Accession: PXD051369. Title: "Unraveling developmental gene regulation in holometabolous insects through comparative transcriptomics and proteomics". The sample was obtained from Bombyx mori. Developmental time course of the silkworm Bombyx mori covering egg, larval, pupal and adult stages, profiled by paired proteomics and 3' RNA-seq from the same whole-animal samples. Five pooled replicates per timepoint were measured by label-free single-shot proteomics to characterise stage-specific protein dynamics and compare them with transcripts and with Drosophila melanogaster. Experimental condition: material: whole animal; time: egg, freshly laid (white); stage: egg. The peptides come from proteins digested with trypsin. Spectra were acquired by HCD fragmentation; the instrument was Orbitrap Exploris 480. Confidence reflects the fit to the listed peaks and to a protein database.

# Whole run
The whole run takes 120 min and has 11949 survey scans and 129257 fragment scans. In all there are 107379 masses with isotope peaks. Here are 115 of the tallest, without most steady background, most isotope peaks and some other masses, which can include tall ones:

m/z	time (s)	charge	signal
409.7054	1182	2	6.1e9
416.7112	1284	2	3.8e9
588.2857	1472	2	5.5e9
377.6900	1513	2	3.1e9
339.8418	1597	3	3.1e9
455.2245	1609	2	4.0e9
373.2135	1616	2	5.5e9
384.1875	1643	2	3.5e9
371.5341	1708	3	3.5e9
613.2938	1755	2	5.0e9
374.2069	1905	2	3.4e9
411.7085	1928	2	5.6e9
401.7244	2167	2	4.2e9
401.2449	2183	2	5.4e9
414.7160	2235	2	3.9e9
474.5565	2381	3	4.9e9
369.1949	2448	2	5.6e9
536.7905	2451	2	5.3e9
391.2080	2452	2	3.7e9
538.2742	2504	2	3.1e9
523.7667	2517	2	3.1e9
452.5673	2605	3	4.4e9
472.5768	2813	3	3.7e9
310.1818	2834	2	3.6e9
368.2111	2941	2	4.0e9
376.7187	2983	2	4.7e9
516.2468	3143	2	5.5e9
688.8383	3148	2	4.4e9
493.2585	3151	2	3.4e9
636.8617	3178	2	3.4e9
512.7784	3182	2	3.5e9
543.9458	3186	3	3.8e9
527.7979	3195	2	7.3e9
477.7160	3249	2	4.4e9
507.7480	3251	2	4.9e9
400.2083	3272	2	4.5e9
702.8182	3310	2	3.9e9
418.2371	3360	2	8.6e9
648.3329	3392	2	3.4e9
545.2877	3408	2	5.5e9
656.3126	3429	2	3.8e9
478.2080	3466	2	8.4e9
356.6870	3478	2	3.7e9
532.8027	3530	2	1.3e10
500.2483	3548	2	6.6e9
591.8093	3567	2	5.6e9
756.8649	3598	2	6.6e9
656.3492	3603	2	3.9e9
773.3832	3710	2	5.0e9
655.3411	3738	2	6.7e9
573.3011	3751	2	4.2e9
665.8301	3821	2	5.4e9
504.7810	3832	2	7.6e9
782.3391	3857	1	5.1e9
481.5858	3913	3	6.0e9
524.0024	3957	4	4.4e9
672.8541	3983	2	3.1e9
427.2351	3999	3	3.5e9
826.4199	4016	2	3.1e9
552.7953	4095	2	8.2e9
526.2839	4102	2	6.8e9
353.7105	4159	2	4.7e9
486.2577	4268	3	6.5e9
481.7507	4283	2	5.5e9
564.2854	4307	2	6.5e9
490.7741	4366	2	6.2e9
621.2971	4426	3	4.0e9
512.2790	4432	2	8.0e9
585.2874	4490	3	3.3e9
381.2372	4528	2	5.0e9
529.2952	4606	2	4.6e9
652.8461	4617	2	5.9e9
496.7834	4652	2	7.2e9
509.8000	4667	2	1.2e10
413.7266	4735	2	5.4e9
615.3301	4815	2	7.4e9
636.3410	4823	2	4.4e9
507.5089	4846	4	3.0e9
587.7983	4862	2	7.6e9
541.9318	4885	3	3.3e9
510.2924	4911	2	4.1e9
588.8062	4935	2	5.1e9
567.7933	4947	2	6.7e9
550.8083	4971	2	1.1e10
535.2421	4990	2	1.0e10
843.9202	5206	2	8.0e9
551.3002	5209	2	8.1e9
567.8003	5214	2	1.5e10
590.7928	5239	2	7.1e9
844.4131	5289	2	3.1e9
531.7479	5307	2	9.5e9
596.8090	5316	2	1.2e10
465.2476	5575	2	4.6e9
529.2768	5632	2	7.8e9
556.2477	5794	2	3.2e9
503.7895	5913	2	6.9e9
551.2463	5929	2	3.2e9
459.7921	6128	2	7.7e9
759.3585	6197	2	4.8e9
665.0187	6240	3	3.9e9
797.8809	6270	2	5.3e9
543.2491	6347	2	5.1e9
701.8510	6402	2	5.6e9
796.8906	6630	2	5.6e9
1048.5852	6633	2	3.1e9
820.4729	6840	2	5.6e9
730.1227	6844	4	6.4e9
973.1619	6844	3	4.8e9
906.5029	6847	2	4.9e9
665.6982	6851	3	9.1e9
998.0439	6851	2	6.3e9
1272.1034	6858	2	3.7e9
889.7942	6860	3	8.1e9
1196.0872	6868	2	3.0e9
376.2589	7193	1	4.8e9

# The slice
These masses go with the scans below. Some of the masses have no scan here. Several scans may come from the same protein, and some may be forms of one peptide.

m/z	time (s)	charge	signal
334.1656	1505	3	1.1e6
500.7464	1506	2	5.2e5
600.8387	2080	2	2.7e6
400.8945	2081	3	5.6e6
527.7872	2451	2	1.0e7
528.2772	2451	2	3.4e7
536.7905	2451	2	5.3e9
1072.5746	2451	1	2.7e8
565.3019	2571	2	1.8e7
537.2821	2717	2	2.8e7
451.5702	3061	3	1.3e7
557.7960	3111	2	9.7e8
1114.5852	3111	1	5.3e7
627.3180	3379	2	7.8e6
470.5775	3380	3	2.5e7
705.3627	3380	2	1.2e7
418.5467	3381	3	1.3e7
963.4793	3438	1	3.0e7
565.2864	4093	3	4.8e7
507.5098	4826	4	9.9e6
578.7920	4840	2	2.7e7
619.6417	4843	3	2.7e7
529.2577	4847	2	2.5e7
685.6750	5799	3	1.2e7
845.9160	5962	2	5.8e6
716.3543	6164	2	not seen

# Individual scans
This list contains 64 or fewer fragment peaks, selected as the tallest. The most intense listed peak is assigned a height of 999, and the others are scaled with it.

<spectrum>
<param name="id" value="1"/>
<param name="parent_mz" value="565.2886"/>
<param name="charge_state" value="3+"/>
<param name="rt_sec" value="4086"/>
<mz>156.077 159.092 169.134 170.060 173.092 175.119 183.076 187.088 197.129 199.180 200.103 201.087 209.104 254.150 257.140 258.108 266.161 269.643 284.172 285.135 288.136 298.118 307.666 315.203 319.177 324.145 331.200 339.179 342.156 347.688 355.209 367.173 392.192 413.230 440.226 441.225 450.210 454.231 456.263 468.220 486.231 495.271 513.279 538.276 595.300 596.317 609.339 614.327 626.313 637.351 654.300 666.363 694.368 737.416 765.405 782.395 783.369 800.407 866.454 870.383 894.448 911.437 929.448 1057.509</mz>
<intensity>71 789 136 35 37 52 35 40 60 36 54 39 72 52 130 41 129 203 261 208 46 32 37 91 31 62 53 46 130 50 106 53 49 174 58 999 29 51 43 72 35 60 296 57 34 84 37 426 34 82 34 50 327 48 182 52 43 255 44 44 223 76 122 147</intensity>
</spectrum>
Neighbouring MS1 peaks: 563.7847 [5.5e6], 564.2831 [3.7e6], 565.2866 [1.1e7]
Likeliest peptide: HFGVPVGAEWTGTAHK
Match confidence: 0.99
Annotated peaks: 159.092 is Imm-W, 169.134 is VP-CO internal, 173.092 is TA internal, 183.076 is AE-H2O internal, 197.129 is VP internal, 201.087 is AE internal, 209.104 is AH internal, 254.150 is GVP internal, 257.140 is y5 2+, 258.108 is GAE internal, 266.161 is y2-H2O, 269.643 is b5 2+, 284.172 is y2, 285.135 is b2, 288.136 is WT internal, 307.666 is y6 2+, 319.177 is b6 2+, 324.145 is b3-H2O, 342.156 is b3, 347.688 is b7 2+, 355.209 is y3, 367.173 is GTAH internal, 392.192 is y7-NH3 2+, 413.230 is a4, 441.225 is b4, 454.231 is PVGAE internal, 495.271 is y5-H2O, 513.279 is y5, 538.276 is b5, 596.317 is y6-H2O, 614.327 is y6, 637.351 is b6, 694.368 is b7, 765.405 is b8, 782.395 is y7-H2O, 800.407 is y7, 866.454 is a9, 894.448 is b9, 911.437 is y8-H2O, 929.448 is y8, 1057.509 is y10

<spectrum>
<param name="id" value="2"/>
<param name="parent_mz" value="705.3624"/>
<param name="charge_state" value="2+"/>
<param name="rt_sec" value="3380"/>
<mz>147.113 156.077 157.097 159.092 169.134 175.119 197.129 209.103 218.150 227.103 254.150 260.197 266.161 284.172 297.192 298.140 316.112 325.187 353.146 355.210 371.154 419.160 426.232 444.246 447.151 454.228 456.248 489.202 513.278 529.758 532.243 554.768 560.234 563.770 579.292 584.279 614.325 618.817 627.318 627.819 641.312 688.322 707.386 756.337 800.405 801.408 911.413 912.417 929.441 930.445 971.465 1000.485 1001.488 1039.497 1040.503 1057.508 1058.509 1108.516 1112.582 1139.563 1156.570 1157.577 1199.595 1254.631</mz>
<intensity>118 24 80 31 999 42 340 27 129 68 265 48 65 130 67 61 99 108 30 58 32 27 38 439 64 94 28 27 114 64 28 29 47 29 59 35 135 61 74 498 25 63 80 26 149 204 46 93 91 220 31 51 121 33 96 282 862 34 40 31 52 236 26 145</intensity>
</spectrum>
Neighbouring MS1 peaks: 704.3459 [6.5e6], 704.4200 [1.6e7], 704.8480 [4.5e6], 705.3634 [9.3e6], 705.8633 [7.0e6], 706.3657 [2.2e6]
Compared with scan 1, the neutral mass is about 284.13 Da lighter. Shared peaks include scan 1's y2, y3, y5, y6, y7, y8 and y10. Shifted by that mass: scan 1's b4 to 157.097 (b2 here), b5 to 254.150 (b3 here).
Likeliest peptide: GVPVGAEWTGTAHK
Match confidence: 0.99
Annotated peaks: 147.113 is y1, 157.097 is b2, 159.092 is Imm-W, 254.150 is b3, 266.161 is y2-H2O, 284.172 is y2, 325.187 is PVGA internal, 355.210 is y3, 454.228 is PVGAE internal, 513.278 is y5, 614.325 is y6, 627.318 is y12 2+, 800.405 is y7, 912.417 is y8-NH3, 929.441 is y8, 1000.485 is y9, 1039.497 is y10-H2O, 1057.508 is y10, 1156.570 is y11

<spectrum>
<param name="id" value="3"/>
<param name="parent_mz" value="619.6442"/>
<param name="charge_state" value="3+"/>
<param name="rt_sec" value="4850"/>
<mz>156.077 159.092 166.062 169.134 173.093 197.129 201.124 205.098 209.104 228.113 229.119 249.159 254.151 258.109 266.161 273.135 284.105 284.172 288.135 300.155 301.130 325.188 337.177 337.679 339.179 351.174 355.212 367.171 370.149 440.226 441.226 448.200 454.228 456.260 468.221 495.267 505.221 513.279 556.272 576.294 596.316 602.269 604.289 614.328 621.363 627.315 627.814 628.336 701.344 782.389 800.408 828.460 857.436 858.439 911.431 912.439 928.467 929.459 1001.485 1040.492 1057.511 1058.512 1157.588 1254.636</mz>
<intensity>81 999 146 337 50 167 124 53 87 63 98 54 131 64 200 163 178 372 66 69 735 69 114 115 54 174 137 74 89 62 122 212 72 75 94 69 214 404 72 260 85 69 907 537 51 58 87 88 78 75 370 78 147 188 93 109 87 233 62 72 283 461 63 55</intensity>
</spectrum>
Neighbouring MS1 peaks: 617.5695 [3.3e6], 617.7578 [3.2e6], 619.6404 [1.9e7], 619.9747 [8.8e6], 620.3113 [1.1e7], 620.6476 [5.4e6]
Relative to scan 1, the neutral mass is about 163.07 Da heavier. The peaks in common include scan 1's y2, y3, y5, y6 and y8. Moved by the same mass, divided by the ion's charge: that scan's b2 to 448.200 (b3 here), b3 to 505.221 (b4 here), b4 to 604.289 (b5 here), b5 to 701.344 (b6 here), b5 2+ to 351.174 (b6 2+ here).
Likeliest peptide: YHFGVPVGAEWTGTAHK
Match confidence: 0.99
Annotated peaks: 159.092 is Imm-W, 169.134 is VP-CO internal, 173.093 is TA internal, 197.129 is VP internal, 205.098 is FG internal, 209.104 is AH internal, 254.151 is GVP internal, 258.109 is GAE internal, 266.161 is y2-H2O, 273.135 is a2, 284.172 is y2, 288.135 is WT internal, 301.130 is b2, 325.188 is PVGA internal, 351.174 is b6 2+, 355.212 is y3, 367.171 is GTAH internal, 441.226 is HFGV internal, 448.200 is b3, 454.228 is PVGAE internal, 456.260 is y4, 495.267 is y5-H2O, 505.221 is b4, 513.279 is y5, 576.294 is a5, 596.316 is y6-H2O, 604.289 is b5, 614.328 is y6, 627.315 is y12 2+, 627.814 is y12 2+ M+1, 701.344 is b6, 782.389 is b7-H2O, 800.408 is b7, 857.436 is b8, 911.431 is y8-H2O, 928.467 is b9, 929.459 is y8, 1040.492 is y10-NH3, 1057.511 is b10

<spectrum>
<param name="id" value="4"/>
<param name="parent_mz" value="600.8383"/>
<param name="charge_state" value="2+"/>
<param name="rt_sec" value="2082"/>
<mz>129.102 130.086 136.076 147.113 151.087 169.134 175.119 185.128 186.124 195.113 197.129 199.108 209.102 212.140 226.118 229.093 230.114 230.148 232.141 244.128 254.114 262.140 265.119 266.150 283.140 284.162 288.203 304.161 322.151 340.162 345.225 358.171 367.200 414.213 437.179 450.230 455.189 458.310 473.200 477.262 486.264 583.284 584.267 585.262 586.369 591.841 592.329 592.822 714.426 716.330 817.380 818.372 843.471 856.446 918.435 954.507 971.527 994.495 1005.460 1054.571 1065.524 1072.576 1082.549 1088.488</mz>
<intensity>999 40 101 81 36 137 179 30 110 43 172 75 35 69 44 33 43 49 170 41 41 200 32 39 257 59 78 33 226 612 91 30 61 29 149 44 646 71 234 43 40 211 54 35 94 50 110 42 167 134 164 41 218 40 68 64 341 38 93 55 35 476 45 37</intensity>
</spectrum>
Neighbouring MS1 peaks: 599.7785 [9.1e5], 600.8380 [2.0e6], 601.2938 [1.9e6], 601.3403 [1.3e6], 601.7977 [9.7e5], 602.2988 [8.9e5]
Likeliest peptide: KTQEQQLIGR
Match confidence: 0.99
Annotated peaks: 175.119 is y1, 212.140 is b2-H2O, 230.148 is b2, 232.141 is y2, 345.225 is y3, 458.310 is y4, 477.262 is y8-H2O 2+, 486.264 is y8 2+, 586.369 is y5, 591.841 is prec-H2O 2+, 592.329 is prec-NH3 2+, 714.426 is y6, 843.471 is y7, 856.446 is b7, 954.507 is y8-NH3, 971.527 is y8, 1054.571 is y9-H2O, 1072.576 is y9

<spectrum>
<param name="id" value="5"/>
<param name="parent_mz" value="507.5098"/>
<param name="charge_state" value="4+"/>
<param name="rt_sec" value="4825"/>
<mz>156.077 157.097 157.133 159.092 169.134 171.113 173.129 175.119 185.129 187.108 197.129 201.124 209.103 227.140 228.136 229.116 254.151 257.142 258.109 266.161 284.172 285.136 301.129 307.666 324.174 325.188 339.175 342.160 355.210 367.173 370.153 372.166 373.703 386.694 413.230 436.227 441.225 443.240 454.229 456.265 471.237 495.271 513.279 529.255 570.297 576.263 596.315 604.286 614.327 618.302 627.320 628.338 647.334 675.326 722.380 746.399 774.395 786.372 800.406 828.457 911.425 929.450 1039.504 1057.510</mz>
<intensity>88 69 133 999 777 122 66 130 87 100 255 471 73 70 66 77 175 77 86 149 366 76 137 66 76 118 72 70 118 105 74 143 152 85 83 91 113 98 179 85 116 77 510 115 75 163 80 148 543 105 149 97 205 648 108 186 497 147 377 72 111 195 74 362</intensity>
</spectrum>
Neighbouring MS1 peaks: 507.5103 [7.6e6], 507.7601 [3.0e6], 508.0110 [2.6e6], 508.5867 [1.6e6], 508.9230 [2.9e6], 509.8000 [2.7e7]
Against scan 3, this peptide measures about 170.10 Da heavier. The peaks in common include scan 3's y2, y3, y5, y6, y8 and y12 2+. Moved by the same mass, divided by the ion's charge: scan 3's b2 to 471.237 (b4 here), b3 to 618.302 (b5 here), b4 to 675.326 (b6 here), b5 to 774.395 (b7 here), b6 2+ to 436.227 (b8 2+ here).
Likeliest peptide: VAYHFGVPVGAEWTGTAHK
Match confidence: 0.99
Annotated peaks: 157.097 is GV internal, 159.092 is Imm-W, 169.134 is VP-CO internal, 171.113 is b2, 197.129 is VP internal, 209.103 is AH internal, 228.136 is VGA internal, 254.151 is GVP internal, 257.142 is y5 2+, 258.109 is GAE internal, 266.161 is y2-H2O, 284.172 is y2, 285.136 is HF internal, 301.129 is YH internal, 307.666 is y6 2+, 325.188 is PVGA internal, 342.160 is HFG internal, 355.210 is y3, 367.173 is GTAH internal, 372.166 is AYH internal, 436.227 is b8 2+, 441.225 is HFGV internal, 443.240 is a4, 454.229 is PVGAE internal, 471.237 is b4, 495.271 is y5-H2O, 513.279 is y5, 529.255 is y10 2+, 596.315 is y6-H2O, 614.327 is y6, 618.302 is b5, 627.320 is y12 2+, 647.334 is a6, 675.326 is b6, 746.399 is a7, 774.395 is b7, 800.406 is y7, 929.450 is y8, 1039.504 is y10-H2O, 1057.510 is y10

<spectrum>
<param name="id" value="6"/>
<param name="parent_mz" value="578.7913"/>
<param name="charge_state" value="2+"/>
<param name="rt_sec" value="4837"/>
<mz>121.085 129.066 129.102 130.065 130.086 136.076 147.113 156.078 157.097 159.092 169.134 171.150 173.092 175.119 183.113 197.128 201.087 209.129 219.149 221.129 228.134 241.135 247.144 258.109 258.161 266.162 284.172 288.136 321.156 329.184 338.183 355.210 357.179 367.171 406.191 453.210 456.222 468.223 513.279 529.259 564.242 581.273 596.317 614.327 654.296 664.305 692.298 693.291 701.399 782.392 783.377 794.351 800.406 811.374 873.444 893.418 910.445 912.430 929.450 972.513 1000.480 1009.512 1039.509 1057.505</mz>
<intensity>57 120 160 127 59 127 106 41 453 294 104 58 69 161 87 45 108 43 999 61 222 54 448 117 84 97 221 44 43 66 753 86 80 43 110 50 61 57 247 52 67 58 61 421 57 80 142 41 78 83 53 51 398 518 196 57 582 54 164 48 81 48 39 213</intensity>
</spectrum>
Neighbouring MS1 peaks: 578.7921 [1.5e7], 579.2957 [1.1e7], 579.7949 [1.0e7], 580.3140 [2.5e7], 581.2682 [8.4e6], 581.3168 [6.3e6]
Compared with scan 2, this peptide measures about 253.14 Da lighter. Shared peaks include that scan's y2, y3, y5, y6, y7, y8, y9 and y10.
Likeliest peptide: VGAEWTGTAHK
Match confidence: 0.99
Annotated peaks: 129.066 is GA internal, 129.102 is a2, 130.086 is y1-NH3, 147.113 is y1, 157.097 is b2, 159.092 is Imm-W, 173.092 is TA internal, 201.087 is AE internal, 228.134 is b3, 258.109 is GAE internal, 266.162 is y2-H2O, 284.172 is y2, 288.136 is WT internal, 329.184 is a4, 338.183 is y3-NH3, 355.210 is y3, 357.179 is b4, 367.171 is GTAH internal, 456.222 is y8-H2O 2+, 513.279 is y5, 529.259 is y10 2+, 596.317 is y6-H2O, 614.327 is y6, 782.392 is y7-H2O, 783.377 is y7-NH3, 800.406 is y7, 912.430 is y8-NH3, 929.450 is y8, 1000.480 is y9, 1057.505 is y10

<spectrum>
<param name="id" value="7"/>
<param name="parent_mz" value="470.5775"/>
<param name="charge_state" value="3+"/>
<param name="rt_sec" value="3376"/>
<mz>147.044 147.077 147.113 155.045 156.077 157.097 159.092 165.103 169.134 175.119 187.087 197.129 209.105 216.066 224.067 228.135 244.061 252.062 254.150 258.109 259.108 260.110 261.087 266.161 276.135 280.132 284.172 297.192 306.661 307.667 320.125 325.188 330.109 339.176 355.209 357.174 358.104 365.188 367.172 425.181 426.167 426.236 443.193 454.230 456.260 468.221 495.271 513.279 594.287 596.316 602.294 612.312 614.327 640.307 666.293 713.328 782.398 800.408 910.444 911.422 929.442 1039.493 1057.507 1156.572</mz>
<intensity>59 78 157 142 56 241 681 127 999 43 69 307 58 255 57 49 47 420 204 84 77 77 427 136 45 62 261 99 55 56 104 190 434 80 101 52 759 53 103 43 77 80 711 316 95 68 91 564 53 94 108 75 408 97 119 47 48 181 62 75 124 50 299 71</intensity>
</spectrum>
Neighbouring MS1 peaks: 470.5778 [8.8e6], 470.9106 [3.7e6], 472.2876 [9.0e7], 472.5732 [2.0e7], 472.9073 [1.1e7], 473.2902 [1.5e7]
The same neutral mass as scan 2, in a different charge state and at about the same time. Shared peaks include scan 2's y2, y3, y5, y6, y7, y8, y10 and y11.
Likeliest peptide: GVPVGAEWTGTAHK
Match confidence: 0.99
Annotated peaks: 147.113 is y1, 157.097 is b2, 159.092 is Imm-W, 228.135 is VGA internal, 254.150 is b3, 258.109 is GAE internal, 266.161 is y2-H2O, 284.172 is y2, 307.667 is y6 2+, 325.188 is PVGA internal, 355.209 is y3, 357.174 is VGAE internal, 367.172 is GTAH internal, 454.230 is PVGAE internal, 456.260 is y4, 495.271 is y5-H2O, 513.279 is y5, 596.316 is y6-H2O, 614.327 is y6, 640.307 is PVGAEW internal, 782.398 is y7-H2O, 800.408 is y7, 929.442 is y8, 1039.493 is y10-H2O, 1057.507 is y10, 1156.572 is y11

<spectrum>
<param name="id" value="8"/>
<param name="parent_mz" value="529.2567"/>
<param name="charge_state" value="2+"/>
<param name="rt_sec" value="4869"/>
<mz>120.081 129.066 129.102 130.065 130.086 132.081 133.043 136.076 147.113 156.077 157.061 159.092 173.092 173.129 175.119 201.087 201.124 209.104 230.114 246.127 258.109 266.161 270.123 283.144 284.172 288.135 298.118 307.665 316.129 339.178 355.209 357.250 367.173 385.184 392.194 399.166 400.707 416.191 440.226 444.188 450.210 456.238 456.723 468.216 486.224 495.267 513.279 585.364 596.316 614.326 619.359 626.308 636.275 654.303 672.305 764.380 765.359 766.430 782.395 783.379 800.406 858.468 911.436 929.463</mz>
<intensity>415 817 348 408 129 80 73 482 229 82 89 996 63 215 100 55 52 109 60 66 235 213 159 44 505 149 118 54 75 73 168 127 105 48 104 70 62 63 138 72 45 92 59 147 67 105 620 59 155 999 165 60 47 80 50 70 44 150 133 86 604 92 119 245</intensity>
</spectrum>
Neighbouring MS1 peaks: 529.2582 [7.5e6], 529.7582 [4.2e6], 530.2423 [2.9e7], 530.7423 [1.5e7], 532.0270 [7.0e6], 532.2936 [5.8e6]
Against scan 6, this peptide measures about 99.07 Da lighter. Recurring here: that scan's y1, y2, y3, y5, y6 and y7. Shifted by that mass: scan 6's b3 to 129.066 (b2 here), b4 to 258.109 (b3 here).
Likeliest peptide: GAEWTGTAHK
Match confidence: 0.99
Annotated peaks: 129.066 is b2, 129.102 is y1-H2O, 130.086 is y1-NH3, 147.113 is y1, 159.092 is Imm-W, 173.092 is TA internal, 201.087 is AE internal, 209.104 is AH internal, 230.114 is a3, 258.109 is b3, 266.161 is y2-H2O, 270.123 is WT-H2O internal, 284.172 is y2, 288.135 is WT internal, 298.118 is EW-H2O internal, 307.665 is y6 2+, 316.129 is EW internal, 355.209 is y3, 367.173 is GTAH internal, 392.194 is y7-NH3 2+, 400.707 is y7 2+, 416.191 is a4, 444.188 is b4, 495.267 is y5-H2O, 513.279 is y5, 596.316 is y6-H2O, 614.326 is y6, 782.395 is y7-H2O, 783.379 is y7-NH3, 800.406 is y7, 911.436 is y8-H2O

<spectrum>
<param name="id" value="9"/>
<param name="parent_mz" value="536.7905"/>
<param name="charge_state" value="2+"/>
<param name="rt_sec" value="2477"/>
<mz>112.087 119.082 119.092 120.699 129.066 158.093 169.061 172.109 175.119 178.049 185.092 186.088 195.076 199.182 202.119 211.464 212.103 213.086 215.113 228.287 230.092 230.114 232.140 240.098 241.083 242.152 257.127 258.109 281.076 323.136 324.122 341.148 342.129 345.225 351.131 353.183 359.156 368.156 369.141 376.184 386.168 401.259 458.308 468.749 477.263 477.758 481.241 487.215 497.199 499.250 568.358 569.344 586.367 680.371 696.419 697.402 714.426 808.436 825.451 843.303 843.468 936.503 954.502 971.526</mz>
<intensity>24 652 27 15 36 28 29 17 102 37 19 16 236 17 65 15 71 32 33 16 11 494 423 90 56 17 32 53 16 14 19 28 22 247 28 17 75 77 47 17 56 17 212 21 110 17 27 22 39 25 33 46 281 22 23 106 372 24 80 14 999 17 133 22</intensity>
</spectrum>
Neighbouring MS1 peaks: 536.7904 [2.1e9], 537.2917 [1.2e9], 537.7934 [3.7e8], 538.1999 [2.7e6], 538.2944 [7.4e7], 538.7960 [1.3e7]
Compared with scan 4, the neutral mass is about 128.10 Da lighter. Recurring here: scan 4's y1, y2, y3, y4, y5, y6, y7 and y8.
Likeliest peptide: TQEQQLIGR
Match confidence: 0.99
Annotated peaks: 112.087 is Imm-R-NH3, 158.093 is y1-NH3, 175.119 is y1, 202.119 is a2, 212.103 is b2-H2O, 213.086 is b2-NH3, 215.113 is y2-NH3, 230.114 is b2, 232.140 is y2, 240.098 is QE-H2O internal, 242.152 is QL internal, 257.127 is QQ internal, 258.109 is QE internal, 341.148 is b3-H2O, 342.129 is b3-NH3, 345.225 is y3, 359.156 is b3, 368.156 is QEQ-H2O internal, 386.168 is QEQ internal, 458.308 is y4, 477.263 is y8-H2O 2+, 477.758 is y8-NH3 2+, 487.215 is b4, 499.250 is EQQL internal, 569.344 is y5-NH3, 586.367 is y5, 697.402 is y6-NH3, 714.426 is y6, 825.451 is y7-H2O, 843.468 is y7, 954.502 is y8-NH3, 971.526 is y8

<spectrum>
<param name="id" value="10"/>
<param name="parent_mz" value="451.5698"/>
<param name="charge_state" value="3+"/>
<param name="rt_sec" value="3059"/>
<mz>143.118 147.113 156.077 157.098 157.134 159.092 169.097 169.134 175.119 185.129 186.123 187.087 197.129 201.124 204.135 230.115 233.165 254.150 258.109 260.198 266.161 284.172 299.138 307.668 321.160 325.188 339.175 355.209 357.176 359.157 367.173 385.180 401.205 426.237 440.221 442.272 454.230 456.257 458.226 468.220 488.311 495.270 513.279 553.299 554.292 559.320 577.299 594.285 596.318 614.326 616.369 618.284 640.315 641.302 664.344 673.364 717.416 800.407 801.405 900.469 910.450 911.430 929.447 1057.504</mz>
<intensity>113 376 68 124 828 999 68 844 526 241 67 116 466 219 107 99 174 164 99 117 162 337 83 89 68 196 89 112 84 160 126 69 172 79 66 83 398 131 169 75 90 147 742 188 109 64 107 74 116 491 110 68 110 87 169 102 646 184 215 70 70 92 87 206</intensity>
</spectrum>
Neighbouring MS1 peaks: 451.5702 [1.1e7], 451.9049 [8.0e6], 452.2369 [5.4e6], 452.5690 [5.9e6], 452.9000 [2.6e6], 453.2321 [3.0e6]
Against scan 2, the neutral mass is about 57.02 Da lighter. The peaks in common include scan 2's y1, y2, y3, y5, y6, y7, y8 and y10. Moved by the same mass: scan 2's b3 to 197.129 (b2 here).
Likeliest peptide: VPVGAEWTGTAHK
Match confidence: 0.99
Annotated peaks: 147.113 is y1, 157.098 is VG internal, 159.092 is Imm-W, 169.134 is a2, 197.129 is b2, 230.115 is GTA internal, 254.150 is PVG internal, 258.109 is GAE internal, 266.161 is y2-H2O, 284.172 is y2, 307.668 is y6 2+, 325.188 is PVGA internal, 355.209 is y3, 357.176 is VGAE internal, 367.173 is GTAH internal, 454.230 is PVGAE internal, 456.257 is y4, 495.270 is y5-H2O, 513.279 is y5, 553.299 is b6, 596.318 is y6-H2O, 614.326 is y6, 800.407 is y7, 911.430 is y8-H2O, 929.447 is y8, 1057.504 is y10

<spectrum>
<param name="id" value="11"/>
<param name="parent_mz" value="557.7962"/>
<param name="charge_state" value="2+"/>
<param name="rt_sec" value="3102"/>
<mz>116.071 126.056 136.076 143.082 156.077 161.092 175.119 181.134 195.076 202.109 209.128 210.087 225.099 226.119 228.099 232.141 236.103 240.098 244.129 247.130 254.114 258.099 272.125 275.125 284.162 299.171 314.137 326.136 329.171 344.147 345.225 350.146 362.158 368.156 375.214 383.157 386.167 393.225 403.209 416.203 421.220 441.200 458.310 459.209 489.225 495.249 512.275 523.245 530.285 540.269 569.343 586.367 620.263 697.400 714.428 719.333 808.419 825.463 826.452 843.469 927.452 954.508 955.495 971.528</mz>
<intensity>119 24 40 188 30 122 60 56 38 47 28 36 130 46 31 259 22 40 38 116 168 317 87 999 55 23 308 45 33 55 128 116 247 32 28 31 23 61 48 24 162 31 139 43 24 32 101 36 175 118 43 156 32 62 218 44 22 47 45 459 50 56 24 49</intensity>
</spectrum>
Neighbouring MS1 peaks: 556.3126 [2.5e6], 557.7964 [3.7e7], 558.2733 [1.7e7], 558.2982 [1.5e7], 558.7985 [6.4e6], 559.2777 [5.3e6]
Against scan 9, the neutral mass is about 42.01 Da heavier. The peaks in common include that scan's y1, y2, y3, y4, y5, y6, y7 and y8. Moved by the same mass: that scan's b2 to 272.125.
Likeliest peptide: [Acetyl]-TQEQQLIGR
Match confidence: 0.85
Lower-ranked matches: none of these, 0.15
Annotated peaks: 116.071 is a1, 175.119 is y1, 232.141 is y2, 244.129 is a2, 254.114 is b2-H2O, 272.125 is b2, 345.225 is y3, 368.156 is QEQ-H2O internal, 383.157 is b3-H2O, 386.167 is QEQ internal, 458.310 is y4, 569.343 is y5-NH3, 586.367 is y5, 697.400 is y6-NH3, 714.428 is y6, 825.463 is y7-H2O, 843.469 is y7, 954.508 is y8-NH3, 971.528 is y8

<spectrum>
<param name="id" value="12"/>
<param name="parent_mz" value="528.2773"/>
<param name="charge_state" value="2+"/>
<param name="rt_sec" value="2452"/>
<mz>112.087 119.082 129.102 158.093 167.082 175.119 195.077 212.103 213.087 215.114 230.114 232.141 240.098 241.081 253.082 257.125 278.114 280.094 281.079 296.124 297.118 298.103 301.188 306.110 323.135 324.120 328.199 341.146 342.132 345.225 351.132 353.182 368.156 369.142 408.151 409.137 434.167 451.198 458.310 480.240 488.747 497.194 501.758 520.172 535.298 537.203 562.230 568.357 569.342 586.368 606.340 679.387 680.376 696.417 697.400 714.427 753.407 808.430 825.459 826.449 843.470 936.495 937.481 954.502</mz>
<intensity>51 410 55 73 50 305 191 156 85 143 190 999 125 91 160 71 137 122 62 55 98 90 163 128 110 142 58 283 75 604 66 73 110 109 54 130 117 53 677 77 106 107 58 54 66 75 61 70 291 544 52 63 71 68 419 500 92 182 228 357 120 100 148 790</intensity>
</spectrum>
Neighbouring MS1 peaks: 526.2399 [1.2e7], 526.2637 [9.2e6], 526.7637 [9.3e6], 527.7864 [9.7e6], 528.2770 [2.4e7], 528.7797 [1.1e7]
Compared with scan 9, the neutral mass is about 17.03 Da lighter. Shared peaks include that scan's b2, y1, y2, y3, y4 and y5. Shifted by that mass: that scan's y6 to 697.400, y7 to 826.449, y8 to 954.502.
Likeliest peptide: TQEQ[Ammonia-loss]QLIGR
Match confidence: 0.65
Lower-ranked matches: none of these, 0.35
Annotated peaks: 112.087 is Imm-R-NH3, 158.093 is y1-NH3, 175.119 is y1, 212.103 is b2-H2O, 213.087 is b2-NH3, 215.114 is y2-NH3, 230.114 is b2, 232.141 is y2, 240.098 is Q[Ammonia-loss]Q internal, 241.081 is EQ[Ammonia-loss] internal, 328.199 is y3-NH3, 341.146 is b3-H2O, 342.132 is b3-NH3, 345.225 is y3, 351.132 is QEQ[Ammonia-loss]-H2O internal, 353.182 is Q[Ammonia-loss]QL internal, 369.142 is QEQ[Ammonia-loss] internal, 458.310 is y4, 569.342 is y5-NH3, 586.368 is y5, 680.376 is y6-NH3, 697.400 is y6, 808.430 is y7-H2O, 826.449 is y7, 936.495 is y8-H2O, 937.481 is y8-NH3, 954.502 is y8

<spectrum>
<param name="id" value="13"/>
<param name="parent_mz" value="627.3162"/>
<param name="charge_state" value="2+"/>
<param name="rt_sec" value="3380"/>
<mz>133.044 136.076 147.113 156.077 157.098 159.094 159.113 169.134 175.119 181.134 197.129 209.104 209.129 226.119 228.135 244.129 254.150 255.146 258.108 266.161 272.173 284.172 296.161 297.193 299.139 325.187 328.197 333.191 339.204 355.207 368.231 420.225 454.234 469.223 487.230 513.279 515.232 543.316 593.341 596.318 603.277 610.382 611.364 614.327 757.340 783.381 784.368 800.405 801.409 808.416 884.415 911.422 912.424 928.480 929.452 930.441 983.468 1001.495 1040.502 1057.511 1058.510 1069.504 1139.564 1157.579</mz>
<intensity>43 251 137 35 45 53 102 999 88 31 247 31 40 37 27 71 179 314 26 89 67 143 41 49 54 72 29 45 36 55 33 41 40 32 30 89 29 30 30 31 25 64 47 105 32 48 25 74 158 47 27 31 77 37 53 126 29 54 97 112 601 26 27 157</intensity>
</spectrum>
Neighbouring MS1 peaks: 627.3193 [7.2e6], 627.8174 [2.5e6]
Compared with scan 6, this peptide measures about 97.05 Da heavier. The peaks in common include that scan's y1, y2, y3, y5, y6, y7, y8 and y10. Shifted by that mass: that scan's b2 to 254.150 (b3 here), b3 to 325.187 (b4 here), b4 to 454.234 (b5 here).
Likeliest peptide: PVGAEWTGTAHK
Match confidence: 0.99
Annotated peaks: 147.113 is y1, 157.098 is VG internal, 159.094 is Imm-W, 169.134 is a2, 197.129 is b2, 209.104 is AH internal, 228.135 is VGA internal, 254.150 is b3, 258.108 is GAE internal, 266.161 is y2-H2O, 284.172 is y2, 297.193 is a4, 325.187 is b4, 355.207 is y3, 454.234 is b5, 513.279 is y5, 596.318 is y6-H2O, 614.327 is y6, 783.381 is y7-NH3, 800.405 is y7, 912.424 is y8-NH3, 929.452 is y8, 983.468 is y9-NH3, 1057.511 is y10

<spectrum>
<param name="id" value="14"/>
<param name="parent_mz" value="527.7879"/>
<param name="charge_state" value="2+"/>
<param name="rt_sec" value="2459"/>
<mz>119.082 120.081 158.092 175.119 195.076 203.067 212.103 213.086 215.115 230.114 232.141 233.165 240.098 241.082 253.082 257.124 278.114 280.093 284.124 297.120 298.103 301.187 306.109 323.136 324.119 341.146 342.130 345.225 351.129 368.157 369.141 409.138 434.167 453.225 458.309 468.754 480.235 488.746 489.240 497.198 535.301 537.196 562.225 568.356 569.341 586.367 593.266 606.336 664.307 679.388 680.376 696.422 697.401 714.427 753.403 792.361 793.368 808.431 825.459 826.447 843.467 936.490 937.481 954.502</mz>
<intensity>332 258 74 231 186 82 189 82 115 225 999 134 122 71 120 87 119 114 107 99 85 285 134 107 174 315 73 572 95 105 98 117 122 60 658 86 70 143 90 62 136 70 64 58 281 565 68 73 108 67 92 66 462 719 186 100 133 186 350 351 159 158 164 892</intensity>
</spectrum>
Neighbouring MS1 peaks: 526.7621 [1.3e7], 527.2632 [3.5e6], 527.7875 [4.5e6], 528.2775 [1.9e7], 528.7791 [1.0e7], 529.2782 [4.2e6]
Relative to scan 9, the neutral mass is about 18.01 Da lighter. Shared peaks include that scan's b2, y1, y2, y3, y4, y5 and y6. Moved by the same mass: scan 9's b3 to 341.146, y7 to 825.459.
Likeliest peptide: TQE[Dehydrated]QQLIGR
Match confidence: 0.85
Lower-ranked matches: none of these, 0.15
Annotated peaks: 158.092 is y1-NH3, 175.119 is y1, 212.103 is b2-H2O, 213.086 is b2-NH3, 215.115 is y2-NH3, 230.114 is b2, 232.141 is y2, 240.098 is QE[Dehydrated] internal, 257.124 is QQ internal, 323.136 is b3-H2O, 324.119 is b3-NH3, 341.146 is b3, 345.225 is y3, 368.157 is QE[Dehydrated]Q internal, 458.309 is y4, 468.754 is y8-NH3 2+, 569.341 is y5-NH3, 586.367 is y5, 697.401 is y6-NH3, 714.427 is y6, 808.431 is y7-NH3, 825.459 is y7, 936.490 is y8-NH3

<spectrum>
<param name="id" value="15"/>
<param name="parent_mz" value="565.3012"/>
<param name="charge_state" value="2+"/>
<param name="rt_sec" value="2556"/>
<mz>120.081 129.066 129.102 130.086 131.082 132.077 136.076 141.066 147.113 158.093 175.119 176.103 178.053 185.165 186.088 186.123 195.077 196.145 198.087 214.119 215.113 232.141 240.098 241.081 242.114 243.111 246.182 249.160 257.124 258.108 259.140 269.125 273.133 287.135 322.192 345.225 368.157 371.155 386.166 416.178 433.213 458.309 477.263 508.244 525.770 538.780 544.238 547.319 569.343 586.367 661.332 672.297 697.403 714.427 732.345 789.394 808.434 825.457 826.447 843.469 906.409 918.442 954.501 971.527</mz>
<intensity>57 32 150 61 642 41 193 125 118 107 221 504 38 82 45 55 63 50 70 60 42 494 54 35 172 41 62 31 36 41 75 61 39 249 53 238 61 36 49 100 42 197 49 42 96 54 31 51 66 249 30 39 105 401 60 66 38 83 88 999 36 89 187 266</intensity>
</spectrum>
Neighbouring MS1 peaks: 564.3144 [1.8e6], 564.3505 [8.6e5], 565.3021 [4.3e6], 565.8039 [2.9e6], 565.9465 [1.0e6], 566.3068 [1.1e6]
Relative to scan 9, this peptide measures about 57.02 Da heavier. The peaks in common include that scan's y1, y2, y3, y4, y5, y6, y7 and y8. Moved by the same mass: that scan's b2 to 287.135, b3 to 416.178, b4 to 544.238.
Likeliest peptide: [Carbamidomethyl]-TQEQQLIGR
Match confidence: 0.90
Annotated peaks: 131.082 is a1, 158.093 is y1-NH3, 175.119 is y1, 215.113 is y2-NH3, 232.141 is y2, 240.098 is QE-H2O internal, 257.124 is QQ internal, 258.108 is QE internal, 259.140 is a2, 269.125 is b2-H2O, 287.135 is b2, 345.225 is y3, 368.157 is QEQ-H2O internal, 386.166 is QEQ internal, 416.178 is b3, 458.309 is y4, 477.263 is y8-H2O 2+, 544.238 is b4, 569.343 is y5-NH3, 586.367 is y5, 672.297 is b5, 697.403 is y6-NH3, 714.427 is y6, 825.457 is y7-H2O, 826.447 is y7-NH3, 843.469 is y7, 954.501 is y8-NH3, 971.527 is y8

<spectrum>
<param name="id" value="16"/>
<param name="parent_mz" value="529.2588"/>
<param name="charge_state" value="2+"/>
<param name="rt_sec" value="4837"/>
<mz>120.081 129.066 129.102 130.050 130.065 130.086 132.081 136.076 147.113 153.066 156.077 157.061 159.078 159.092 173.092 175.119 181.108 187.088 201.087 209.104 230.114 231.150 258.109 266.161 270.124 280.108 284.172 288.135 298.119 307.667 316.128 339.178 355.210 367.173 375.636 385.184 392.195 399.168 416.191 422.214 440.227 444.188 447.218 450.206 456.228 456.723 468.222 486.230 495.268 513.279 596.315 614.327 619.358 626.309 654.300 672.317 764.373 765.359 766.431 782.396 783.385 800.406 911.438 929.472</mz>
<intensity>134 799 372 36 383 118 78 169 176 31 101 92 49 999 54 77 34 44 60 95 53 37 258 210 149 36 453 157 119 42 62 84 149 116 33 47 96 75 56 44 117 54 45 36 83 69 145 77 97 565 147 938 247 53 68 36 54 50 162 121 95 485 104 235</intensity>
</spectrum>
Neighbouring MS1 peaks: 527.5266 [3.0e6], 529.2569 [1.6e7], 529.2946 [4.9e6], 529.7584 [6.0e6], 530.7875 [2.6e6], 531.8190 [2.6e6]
The same precursor as scan 8. Recurring here: that scan's b4, y1, y2, y3, y5, y6, y6 2+ and y7.
Likeliest peptide: GAEWTGTAHK
Match confidence: 0.99
Annotated peaks: 129.066 is b2, 129.102 is y1-H2O, 130.086 is y1-NH3, 147.113 is y1, 159.078 is TG internal, 159.092 is Imm-W, 173.092 is TA internal, 181.108 is AH-CO internal, 201.087 is AE internal, 209.104 is AH internal, 230.114 is a3, 258.109 is b3, 266.161 is y2-H2O, 270.124 is WT-H2O internal, 284.172 is y2, 288.135 is WT internal, 298.119 is EW-H2O internal, 307.667 is y6 2+, 316.128 is EW internal, 355.210 is y3, 367.173 is GTAH internal, 392.195 is y7-NH3 2+, 416.191 is a4, 444.188 is b4, 495.268 is y5-H2O, 513.279 is y5, 596.315 is y6-H2O, 614.327 is y6, 782.396 is y7-H2O, 783.385 is y7-NH3, 800.406 is y7, 911.438 is y8-H2O

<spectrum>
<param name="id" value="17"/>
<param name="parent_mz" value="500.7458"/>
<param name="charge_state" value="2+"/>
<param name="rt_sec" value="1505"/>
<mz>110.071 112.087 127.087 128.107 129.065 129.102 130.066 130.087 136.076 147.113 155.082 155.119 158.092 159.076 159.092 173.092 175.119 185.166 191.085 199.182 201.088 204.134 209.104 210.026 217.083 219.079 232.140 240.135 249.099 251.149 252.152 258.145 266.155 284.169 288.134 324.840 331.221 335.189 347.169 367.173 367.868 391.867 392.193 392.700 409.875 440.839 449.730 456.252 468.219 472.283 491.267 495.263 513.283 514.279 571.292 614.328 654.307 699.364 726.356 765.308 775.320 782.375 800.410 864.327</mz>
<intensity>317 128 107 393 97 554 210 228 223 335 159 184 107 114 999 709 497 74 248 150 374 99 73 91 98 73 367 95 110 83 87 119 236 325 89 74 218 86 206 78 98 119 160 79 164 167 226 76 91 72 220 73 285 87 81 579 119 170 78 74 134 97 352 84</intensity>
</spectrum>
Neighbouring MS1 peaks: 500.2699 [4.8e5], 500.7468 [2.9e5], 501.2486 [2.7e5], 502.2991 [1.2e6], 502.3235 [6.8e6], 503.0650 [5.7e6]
Compared with scan 8, the neutral mass is about 57.02 Da lighter. Recurring here: that scan's y1, y2, y5, y6 and y7. Moved by the same mass: scan 8's b3 to 201.088 (b2 here).
Likeliest peptide: AEWTGTAHK
Match confidence: 0.99
Annotated peaks: 110.071 is Imm-H, 129.102 is y1-H2O, 130.087 is y1-NH3, 147.113 is y1, 159.092 is Imm-W, 173.092 is a2, 201.088 is b2, 284.169 is y2, 367.173 is GTAH internal, 392.193 is y7-NH3 2+, 456.252 is y4, 495.263 is y5-H2O, 513.283 is y5, 614.328 is y6, 800.410 is y7

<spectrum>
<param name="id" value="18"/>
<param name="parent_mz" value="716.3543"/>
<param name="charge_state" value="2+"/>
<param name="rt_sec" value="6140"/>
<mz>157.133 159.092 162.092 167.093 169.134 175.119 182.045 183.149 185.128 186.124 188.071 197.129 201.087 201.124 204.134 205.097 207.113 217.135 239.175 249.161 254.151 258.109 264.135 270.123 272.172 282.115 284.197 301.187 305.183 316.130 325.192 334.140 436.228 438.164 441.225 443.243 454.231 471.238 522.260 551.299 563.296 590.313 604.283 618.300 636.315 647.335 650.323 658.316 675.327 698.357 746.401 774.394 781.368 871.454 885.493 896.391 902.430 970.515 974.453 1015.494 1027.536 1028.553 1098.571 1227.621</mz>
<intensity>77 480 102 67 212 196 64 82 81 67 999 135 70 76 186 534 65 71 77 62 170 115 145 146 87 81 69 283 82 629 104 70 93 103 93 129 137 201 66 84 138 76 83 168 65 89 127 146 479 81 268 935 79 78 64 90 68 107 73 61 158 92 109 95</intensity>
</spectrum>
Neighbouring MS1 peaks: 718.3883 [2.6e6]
Relative to scan 5, this peptide measures about 595.32 Da lighter. The peaks in common include that scan's b4, b5, b6, b7 and b8 2+. Shifted by that mass: that scan's y8 to 334.140 (y2 here).
Likeliest peptide: VAYHFGVPVGAEW
Match confidence: 0.99
Annotated peaks: 159.092 is Imm-W, 169.134 is VP-CO internal, 197.129 is VP internal, 201.087 is AE internal, 205.097 is y1, 254.151 is GVP internal, 258.109 is GAE internal, 316.130 is y2-H2O, 334.140 is y2, 436.228 is b8 2+, 441.225 is HFGV internal, 443.243 is a4, 454.231 is PVGAE internal, 471.238 is b4, 590.313 is a5, 618.300 is b5, 647.335 is a6, 658.316 is y6, 675.327 is b6, 746.401 is a7, 774.394 is b7, 871.454 is b8, 970.515 is b9, 1027.536 is b10, 1098.571 is b11, 1227.621 is b12

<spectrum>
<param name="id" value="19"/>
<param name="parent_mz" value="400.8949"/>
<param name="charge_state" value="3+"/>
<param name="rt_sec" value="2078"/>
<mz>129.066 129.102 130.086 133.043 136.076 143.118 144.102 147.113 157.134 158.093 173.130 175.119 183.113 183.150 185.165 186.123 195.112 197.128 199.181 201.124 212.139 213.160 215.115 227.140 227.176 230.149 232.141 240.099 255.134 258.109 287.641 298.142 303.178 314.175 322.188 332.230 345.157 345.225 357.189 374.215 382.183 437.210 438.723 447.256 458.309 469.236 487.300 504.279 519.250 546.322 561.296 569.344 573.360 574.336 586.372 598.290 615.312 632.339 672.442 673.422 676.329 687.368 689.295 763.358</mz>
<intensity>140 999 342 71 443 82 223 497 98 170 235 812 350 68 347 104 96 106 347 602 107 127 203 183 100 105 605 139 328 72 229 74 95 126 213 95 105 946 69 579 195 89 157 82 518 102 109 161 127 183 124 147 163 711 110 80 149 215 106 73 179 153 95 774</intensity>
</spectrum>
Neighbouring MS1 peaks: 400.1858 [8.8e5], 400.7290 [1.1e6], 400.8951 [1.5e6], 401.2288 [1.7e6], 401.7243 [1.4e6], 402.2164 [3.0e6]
The same neutral mass as scan 4, at another charge and at about the same time. Recurring here: that scan's b2, y1, y2, y3, y4 and y5.
Likeliest peptide: KTQEQQLIGR
Match confidence: 0.99
Annotated peaks: 158.093 is y1-NH3, 175.119 is y1, 212.139 is b2-H2O, 215.115 is y2-NH3, 230.149 is b2, 232.141 is y2, 345.225 is y3, 458.309 is y4, 469.236 is b4-H2O, 569.344 is y5-NH3, 586.372 is y5, 598.290 is b5-NH3, 615.312 is b5

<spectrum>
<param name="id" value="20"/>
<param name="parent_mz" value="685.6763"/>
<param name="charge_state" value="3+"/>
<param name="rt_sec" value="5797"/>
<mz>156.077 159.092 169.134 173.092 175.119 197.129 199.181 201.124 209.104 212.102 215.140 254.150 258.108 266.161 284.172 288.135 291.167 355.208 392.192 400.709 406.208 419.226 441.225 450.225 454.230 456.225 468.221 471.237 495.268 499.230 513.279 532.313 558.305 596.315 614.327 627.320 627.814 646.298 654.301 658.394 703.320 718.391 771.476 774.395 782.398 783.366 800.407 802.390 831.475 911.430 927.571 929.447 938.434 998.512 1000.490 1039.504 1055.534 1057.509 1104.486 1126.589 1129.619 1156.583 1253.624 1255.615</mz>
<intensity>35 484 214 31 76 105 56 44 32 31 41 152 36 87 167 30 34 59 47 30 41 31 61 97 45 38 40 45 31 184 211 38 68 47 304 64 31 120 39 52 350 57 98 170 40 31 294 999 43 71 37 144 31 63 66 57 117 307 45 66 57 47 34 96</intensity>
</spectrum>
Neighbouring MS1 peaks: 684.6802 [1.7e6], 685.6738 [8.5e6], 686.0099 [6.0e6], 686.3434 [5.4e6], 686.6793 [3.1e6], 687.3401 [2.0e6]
Against scan 5, this peptide measures about 28.00 Da heavier. Shared peaks include that scan's y2, y3, y5, y6, y7, y8, y10 and y12 2+. Shifted by that mass, divided by the ion's charge: that scan's b4 to 499.230, b5 to 646.298, b6 to 703.320, b7 to 802.390, b8 2+ to 450.225.
Likeliest peptide: [Formyl]-VAYHFGVPVGAEWTGTAHK
Match confidence: 0.90
Annotated peaks: 159.092 is Imm-W, 169.134 is VP-CO internal, 173.092 is TA internal, 197.129 is VP internal, 209.104 is AH internal, 254.150 is GVP internal, 258.108 is GAE internal, 266.161 is y2-H2O, 284.172 is y2, 288.135 is WT internal, 355.208 is y3, 392.192 is y7-NH3 2+, 400.709 is y7 2+, 441.225 is b8-H2O 2+, 450.225 is b8 2+, 454.230 is PVGAE internal, 456.225 is y8-H2O 2+, 471.237 is a4, 495.268 is y5-H2O, 499.230 is b4, 513.279 is y5, 596.315 is y6-H2O, 614.327 is y6, 627.320 is y12 2+, 646.298 is b5, 703.320 is b6, 774.395 is a7, 782.398 is y7-H2O, 800.407 is y7, 802.390 is b7, 911.430 is y8-H2O, 929.447 is y8, 998.512 is b9, 1000.490 is y9, 1039.504 is y10-H2O, 1055.534 is b10, 1057.509 is y10, 1156.583 is y11, 1253.624 is y12, 1255.615 is b12

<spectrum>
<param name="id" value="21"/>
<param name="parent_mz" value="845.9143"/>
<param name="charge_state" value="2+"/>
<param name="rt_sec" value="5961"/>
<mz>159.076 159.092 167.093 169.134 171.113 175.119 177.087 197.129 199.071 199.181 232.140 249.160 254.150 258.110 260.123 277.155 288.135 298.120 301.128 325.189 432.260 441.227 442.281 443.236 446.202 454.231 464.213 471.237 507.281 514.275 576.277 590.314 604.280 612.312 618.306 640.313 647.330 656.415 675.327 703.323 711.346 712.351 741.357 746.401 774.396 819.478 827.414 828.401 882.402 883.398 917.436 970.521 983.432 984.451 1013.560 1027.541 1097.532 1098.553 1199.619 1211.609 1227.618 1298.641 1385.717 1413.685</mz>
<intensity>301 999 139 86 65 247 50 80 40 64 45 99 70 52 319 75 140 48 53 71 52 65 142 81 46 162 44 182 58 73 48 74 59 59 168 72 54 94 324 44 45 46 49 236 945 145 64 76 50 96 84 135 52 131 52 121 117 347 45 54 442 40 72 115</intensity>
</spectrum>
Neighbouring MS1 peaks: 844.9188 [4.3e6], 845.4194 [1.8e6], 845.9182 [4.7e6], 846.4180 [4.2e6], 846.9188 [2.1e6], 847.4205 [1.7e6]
Relative to scan 18, the neutral mass is about 259.12 Da heavier. Shared peaks include scan 18's b4, b5, b6, b7, b9, b10 and b12. Moved by the same mass: scan 18's y1 to 464.213 (y4 here), y6 to 917.436 (y9 here).
Likeliest peptide: VAYHFGVPVGAEWTGT
Match confidence: 0.99
Annotated peaks: 159.076 is y2-H2O, 159.092 is Imm-W, 169.134 is VP-CO internal, 171.113 is b2, 177.087 is y2, 197.129 is VP internal, 254.150 is GVP internal, 258.110 is GAE internal, 260.123 is y3-H2O, 288.135 is WT internal, 301.128 is YH internal, 325.189 is PVGA internal, 441.227 is HFGV internal, 446.202 is y4-H2O, 454.231 is PVGAE internal, 464.213 is y4, 471.237 is b4, 514.275 is b10 2+, 590.314 is a5, 618.306 is b5, 640.313 is PVGAEW internal, 647.330 is a6, 675.327 is b6, 746.401 is a7, 774.396 is b7, 917.436 is y9, 970.521 is b9, 1027.541 is b10, 1199.619 is a12, 1227.618 is b12, 1413.685 is b13

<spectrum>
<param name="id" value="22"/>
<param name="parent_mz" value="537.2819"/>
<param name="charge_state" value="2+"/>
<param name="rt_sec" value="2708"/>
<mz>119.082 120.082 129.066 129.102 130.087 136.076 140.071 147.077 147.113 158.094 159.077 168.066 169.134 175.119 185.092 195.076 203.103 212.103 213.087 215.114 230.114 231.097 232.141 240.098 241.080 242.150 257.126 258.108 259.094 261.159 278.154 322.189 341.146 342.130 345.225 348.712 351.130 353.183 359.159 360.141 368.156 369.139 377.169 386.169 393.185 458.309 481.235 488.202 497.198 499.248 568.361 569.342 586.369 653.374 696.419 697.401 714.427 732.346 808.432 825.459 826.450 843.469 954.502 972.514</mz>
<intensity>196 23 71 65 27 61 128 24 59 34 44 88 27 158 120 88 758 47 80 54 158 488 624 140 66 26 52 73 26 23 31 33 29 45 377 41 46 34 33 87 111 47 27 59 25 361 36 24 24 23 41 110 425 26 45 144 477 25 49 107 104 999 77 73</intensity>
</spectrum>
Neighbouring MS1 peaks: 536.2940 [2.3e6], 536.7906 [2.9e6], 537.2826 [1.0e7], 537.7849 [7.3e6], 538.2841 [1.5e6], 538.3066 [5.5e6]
Compared with scan 9, this peptide measures about 0.98 Da heavier. The peaks in common include scan 9's y1, y2, y3, y4, y5, y6 and y7. Moved by the same mass: that scan's b2 to 231.097, b3 to 360.141, b4 to 488.202, y8 to 972.514.
Likeliest peptide: TQ[Deamidated]EQQLIGR
Match confidence: 0.99
Annotated peaks: 158.094 is y1-NH3, 175.119 is y1, 203.103 is a2, 213.087 is b2-H2O, 215.114 is y2-NH3, 230.114 is EQ-CO internal, 231.097 is b2, 232.141 is y2, 240.098 is EQ-H2O internal, 241.080 is Q[Deamidated]E-H2O internal, 242.150 is QL internal, 257.126 is QQ internal, 258.108 is EQ internal, 259.094 is Q[Deamidated]E internal, 342.130 is b3-H2O, 345.225 is y3, 360.141 is b3, 368.156 is EQQ-H2O internal, 386.169 is EQQ internal, 458.309 is y4, 488.202 is b4, 499.248 is EQQL internal, 569.342 is y5-NH3, 586.369 is y5, 697.401 is y6-NH3, 714.427 is y6, 825.459 is y7-H2O, 826.450 is y7-NH3, 843.469 is y7, 954.502 is y8-H2O, 972.514 is y8

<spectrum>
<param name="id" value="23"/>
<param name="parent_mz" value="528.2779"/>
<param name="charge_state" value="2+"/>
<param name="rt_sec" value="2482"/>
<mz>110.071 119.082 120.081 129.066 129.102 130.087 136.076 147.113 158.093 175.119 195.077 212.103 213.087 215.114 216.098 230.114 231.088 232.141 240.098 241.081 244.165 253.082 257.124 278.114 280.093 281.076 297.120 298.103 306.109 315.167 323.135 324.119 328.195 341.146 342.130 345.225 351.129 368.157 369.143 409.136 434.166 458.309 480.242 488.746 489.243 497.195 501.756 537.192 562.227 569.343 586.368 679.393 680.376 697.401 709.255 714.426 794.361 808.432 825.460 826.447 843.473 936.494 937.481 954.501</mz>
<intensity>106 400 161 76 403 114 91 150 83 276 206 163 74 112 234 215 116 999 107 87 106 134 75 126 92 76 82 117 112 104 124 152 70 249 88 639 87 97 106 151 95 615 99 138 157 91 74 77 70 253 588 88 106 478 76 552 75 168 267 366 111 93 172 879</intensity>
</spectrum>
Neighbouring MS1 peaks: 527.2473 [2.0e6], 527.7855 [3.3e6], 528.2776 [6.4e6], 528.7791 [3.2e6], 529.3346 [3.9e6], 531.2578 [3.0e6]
Against scan 9, the neutral mass is about 17.03 Da lighter. The peaks in common include that scan's b2, y1, y2, y3, y4 and y5. Shifted by that mass: scan 9's y6 to 697.401, y7 to 826.447, y8 to 954.501.
Likeliest peptide: TQEQ[Ammonia-loss]QLIGR
Match confidence: 0.70
Lower-ranked matches: none of these, 0.30
Annotated peaks: 158.093 is y1-NH3, 175.119 is y1, 212.103 is b2-H2O, 213.087 is b2-NH3, 215.114 is y2-NH3, 230.114 is b2, 232.141 is y2, 240.098 is Q[Ammonia-loss]Q internal, 241.081 is EQ[Ammonia-loss] internal, 328.195 is y3-NH3, 341.146 is b3-H2O, 342.130 is b3-NH3, 345.225 is y3, 351.129 is QEQ[Ammonia-loss]-H2O internal, 369.143 is QEQ[Ammonia-loss] internal, 458.309 is y4, 569.343 is y5-NH3, 586.368 is y5, 680.376 is y6-NH3, 697.401 is y6, 808.432 is y7-H2O, 826.447 is y7, 936.494 is y8-H2O, 937.481 is y8-NH3, 954.501 is y8

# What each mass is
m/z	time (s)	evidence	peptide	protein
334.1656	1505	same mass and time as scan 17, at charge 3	AEWTGTAHK	VG
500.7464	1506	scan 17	AEWTGTAHK	VG
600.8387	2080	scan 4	KTQEQQLIGR	VG
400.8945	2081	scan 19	KTQEQQLIGR	VG
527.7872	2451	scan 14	TQE[Dehydrated]QQLIGR	VG
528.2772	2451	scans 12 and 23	TQEQ[Ammonia-loss]QLIGR (uncertain)	VG, if the peptide is right
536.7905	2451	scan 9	TQEQQLIGR	VG
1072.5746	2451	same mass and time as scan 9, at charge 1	TQEQQLIGR	VG
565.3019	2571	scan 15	[Carbamidomethyl]-TQEQQLIGR	VG
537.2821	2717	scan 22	TQ[Deamidated]EQQLIGR	VG
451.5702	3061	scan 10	VPVGAEWTGTAHK	VG
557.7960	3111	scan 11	[Acetyl]-TQEQQLIGR	VG
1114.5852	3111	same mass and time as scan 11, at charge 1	[Acetyl]-TQEQQLIGR	VG
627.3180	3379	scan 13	PVGAEWTGTAHK	VG
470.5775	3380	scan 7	GVPVGAEWTGTAHK	VG
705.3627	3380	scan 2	GVPVGAEWTGTAHK	VG
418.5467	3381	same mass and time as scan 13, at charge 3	PVGAEWTGTAHK	VG
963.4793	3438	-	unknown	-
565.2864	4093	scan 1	HFGVPVGAEWTGTAHK	VG
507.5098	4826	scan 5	VAYHFGVPVGAEWTGTAHK	VG
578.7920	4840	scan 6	VGAEWTGTAHK	VG
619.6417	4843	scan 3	YHFGVPVGAEWTGTAHK	VG
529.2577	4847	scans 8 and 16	GAEWTGTAHK	VG
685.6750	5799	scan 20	[Formyl]-VAYHFGVPVGAEWTGTAHK	VG
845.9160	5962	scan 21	VAYHFGVPVGAEWTGT	VG
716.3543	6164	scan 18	VAYHFGVPVGAEW	VG

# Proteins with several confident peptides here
- Scans 1, 2, 3, 4, 5, 6, 7, 8, 9, 10, 11, 13, 14, 15, 16, 17, 18, 19, 20, 21 and 22: 13 peptides of Vitellogenin (VG, Q27309). These scans cover residues 226-253 of its 1782 residues. Scans 12 and 23 may belong here too.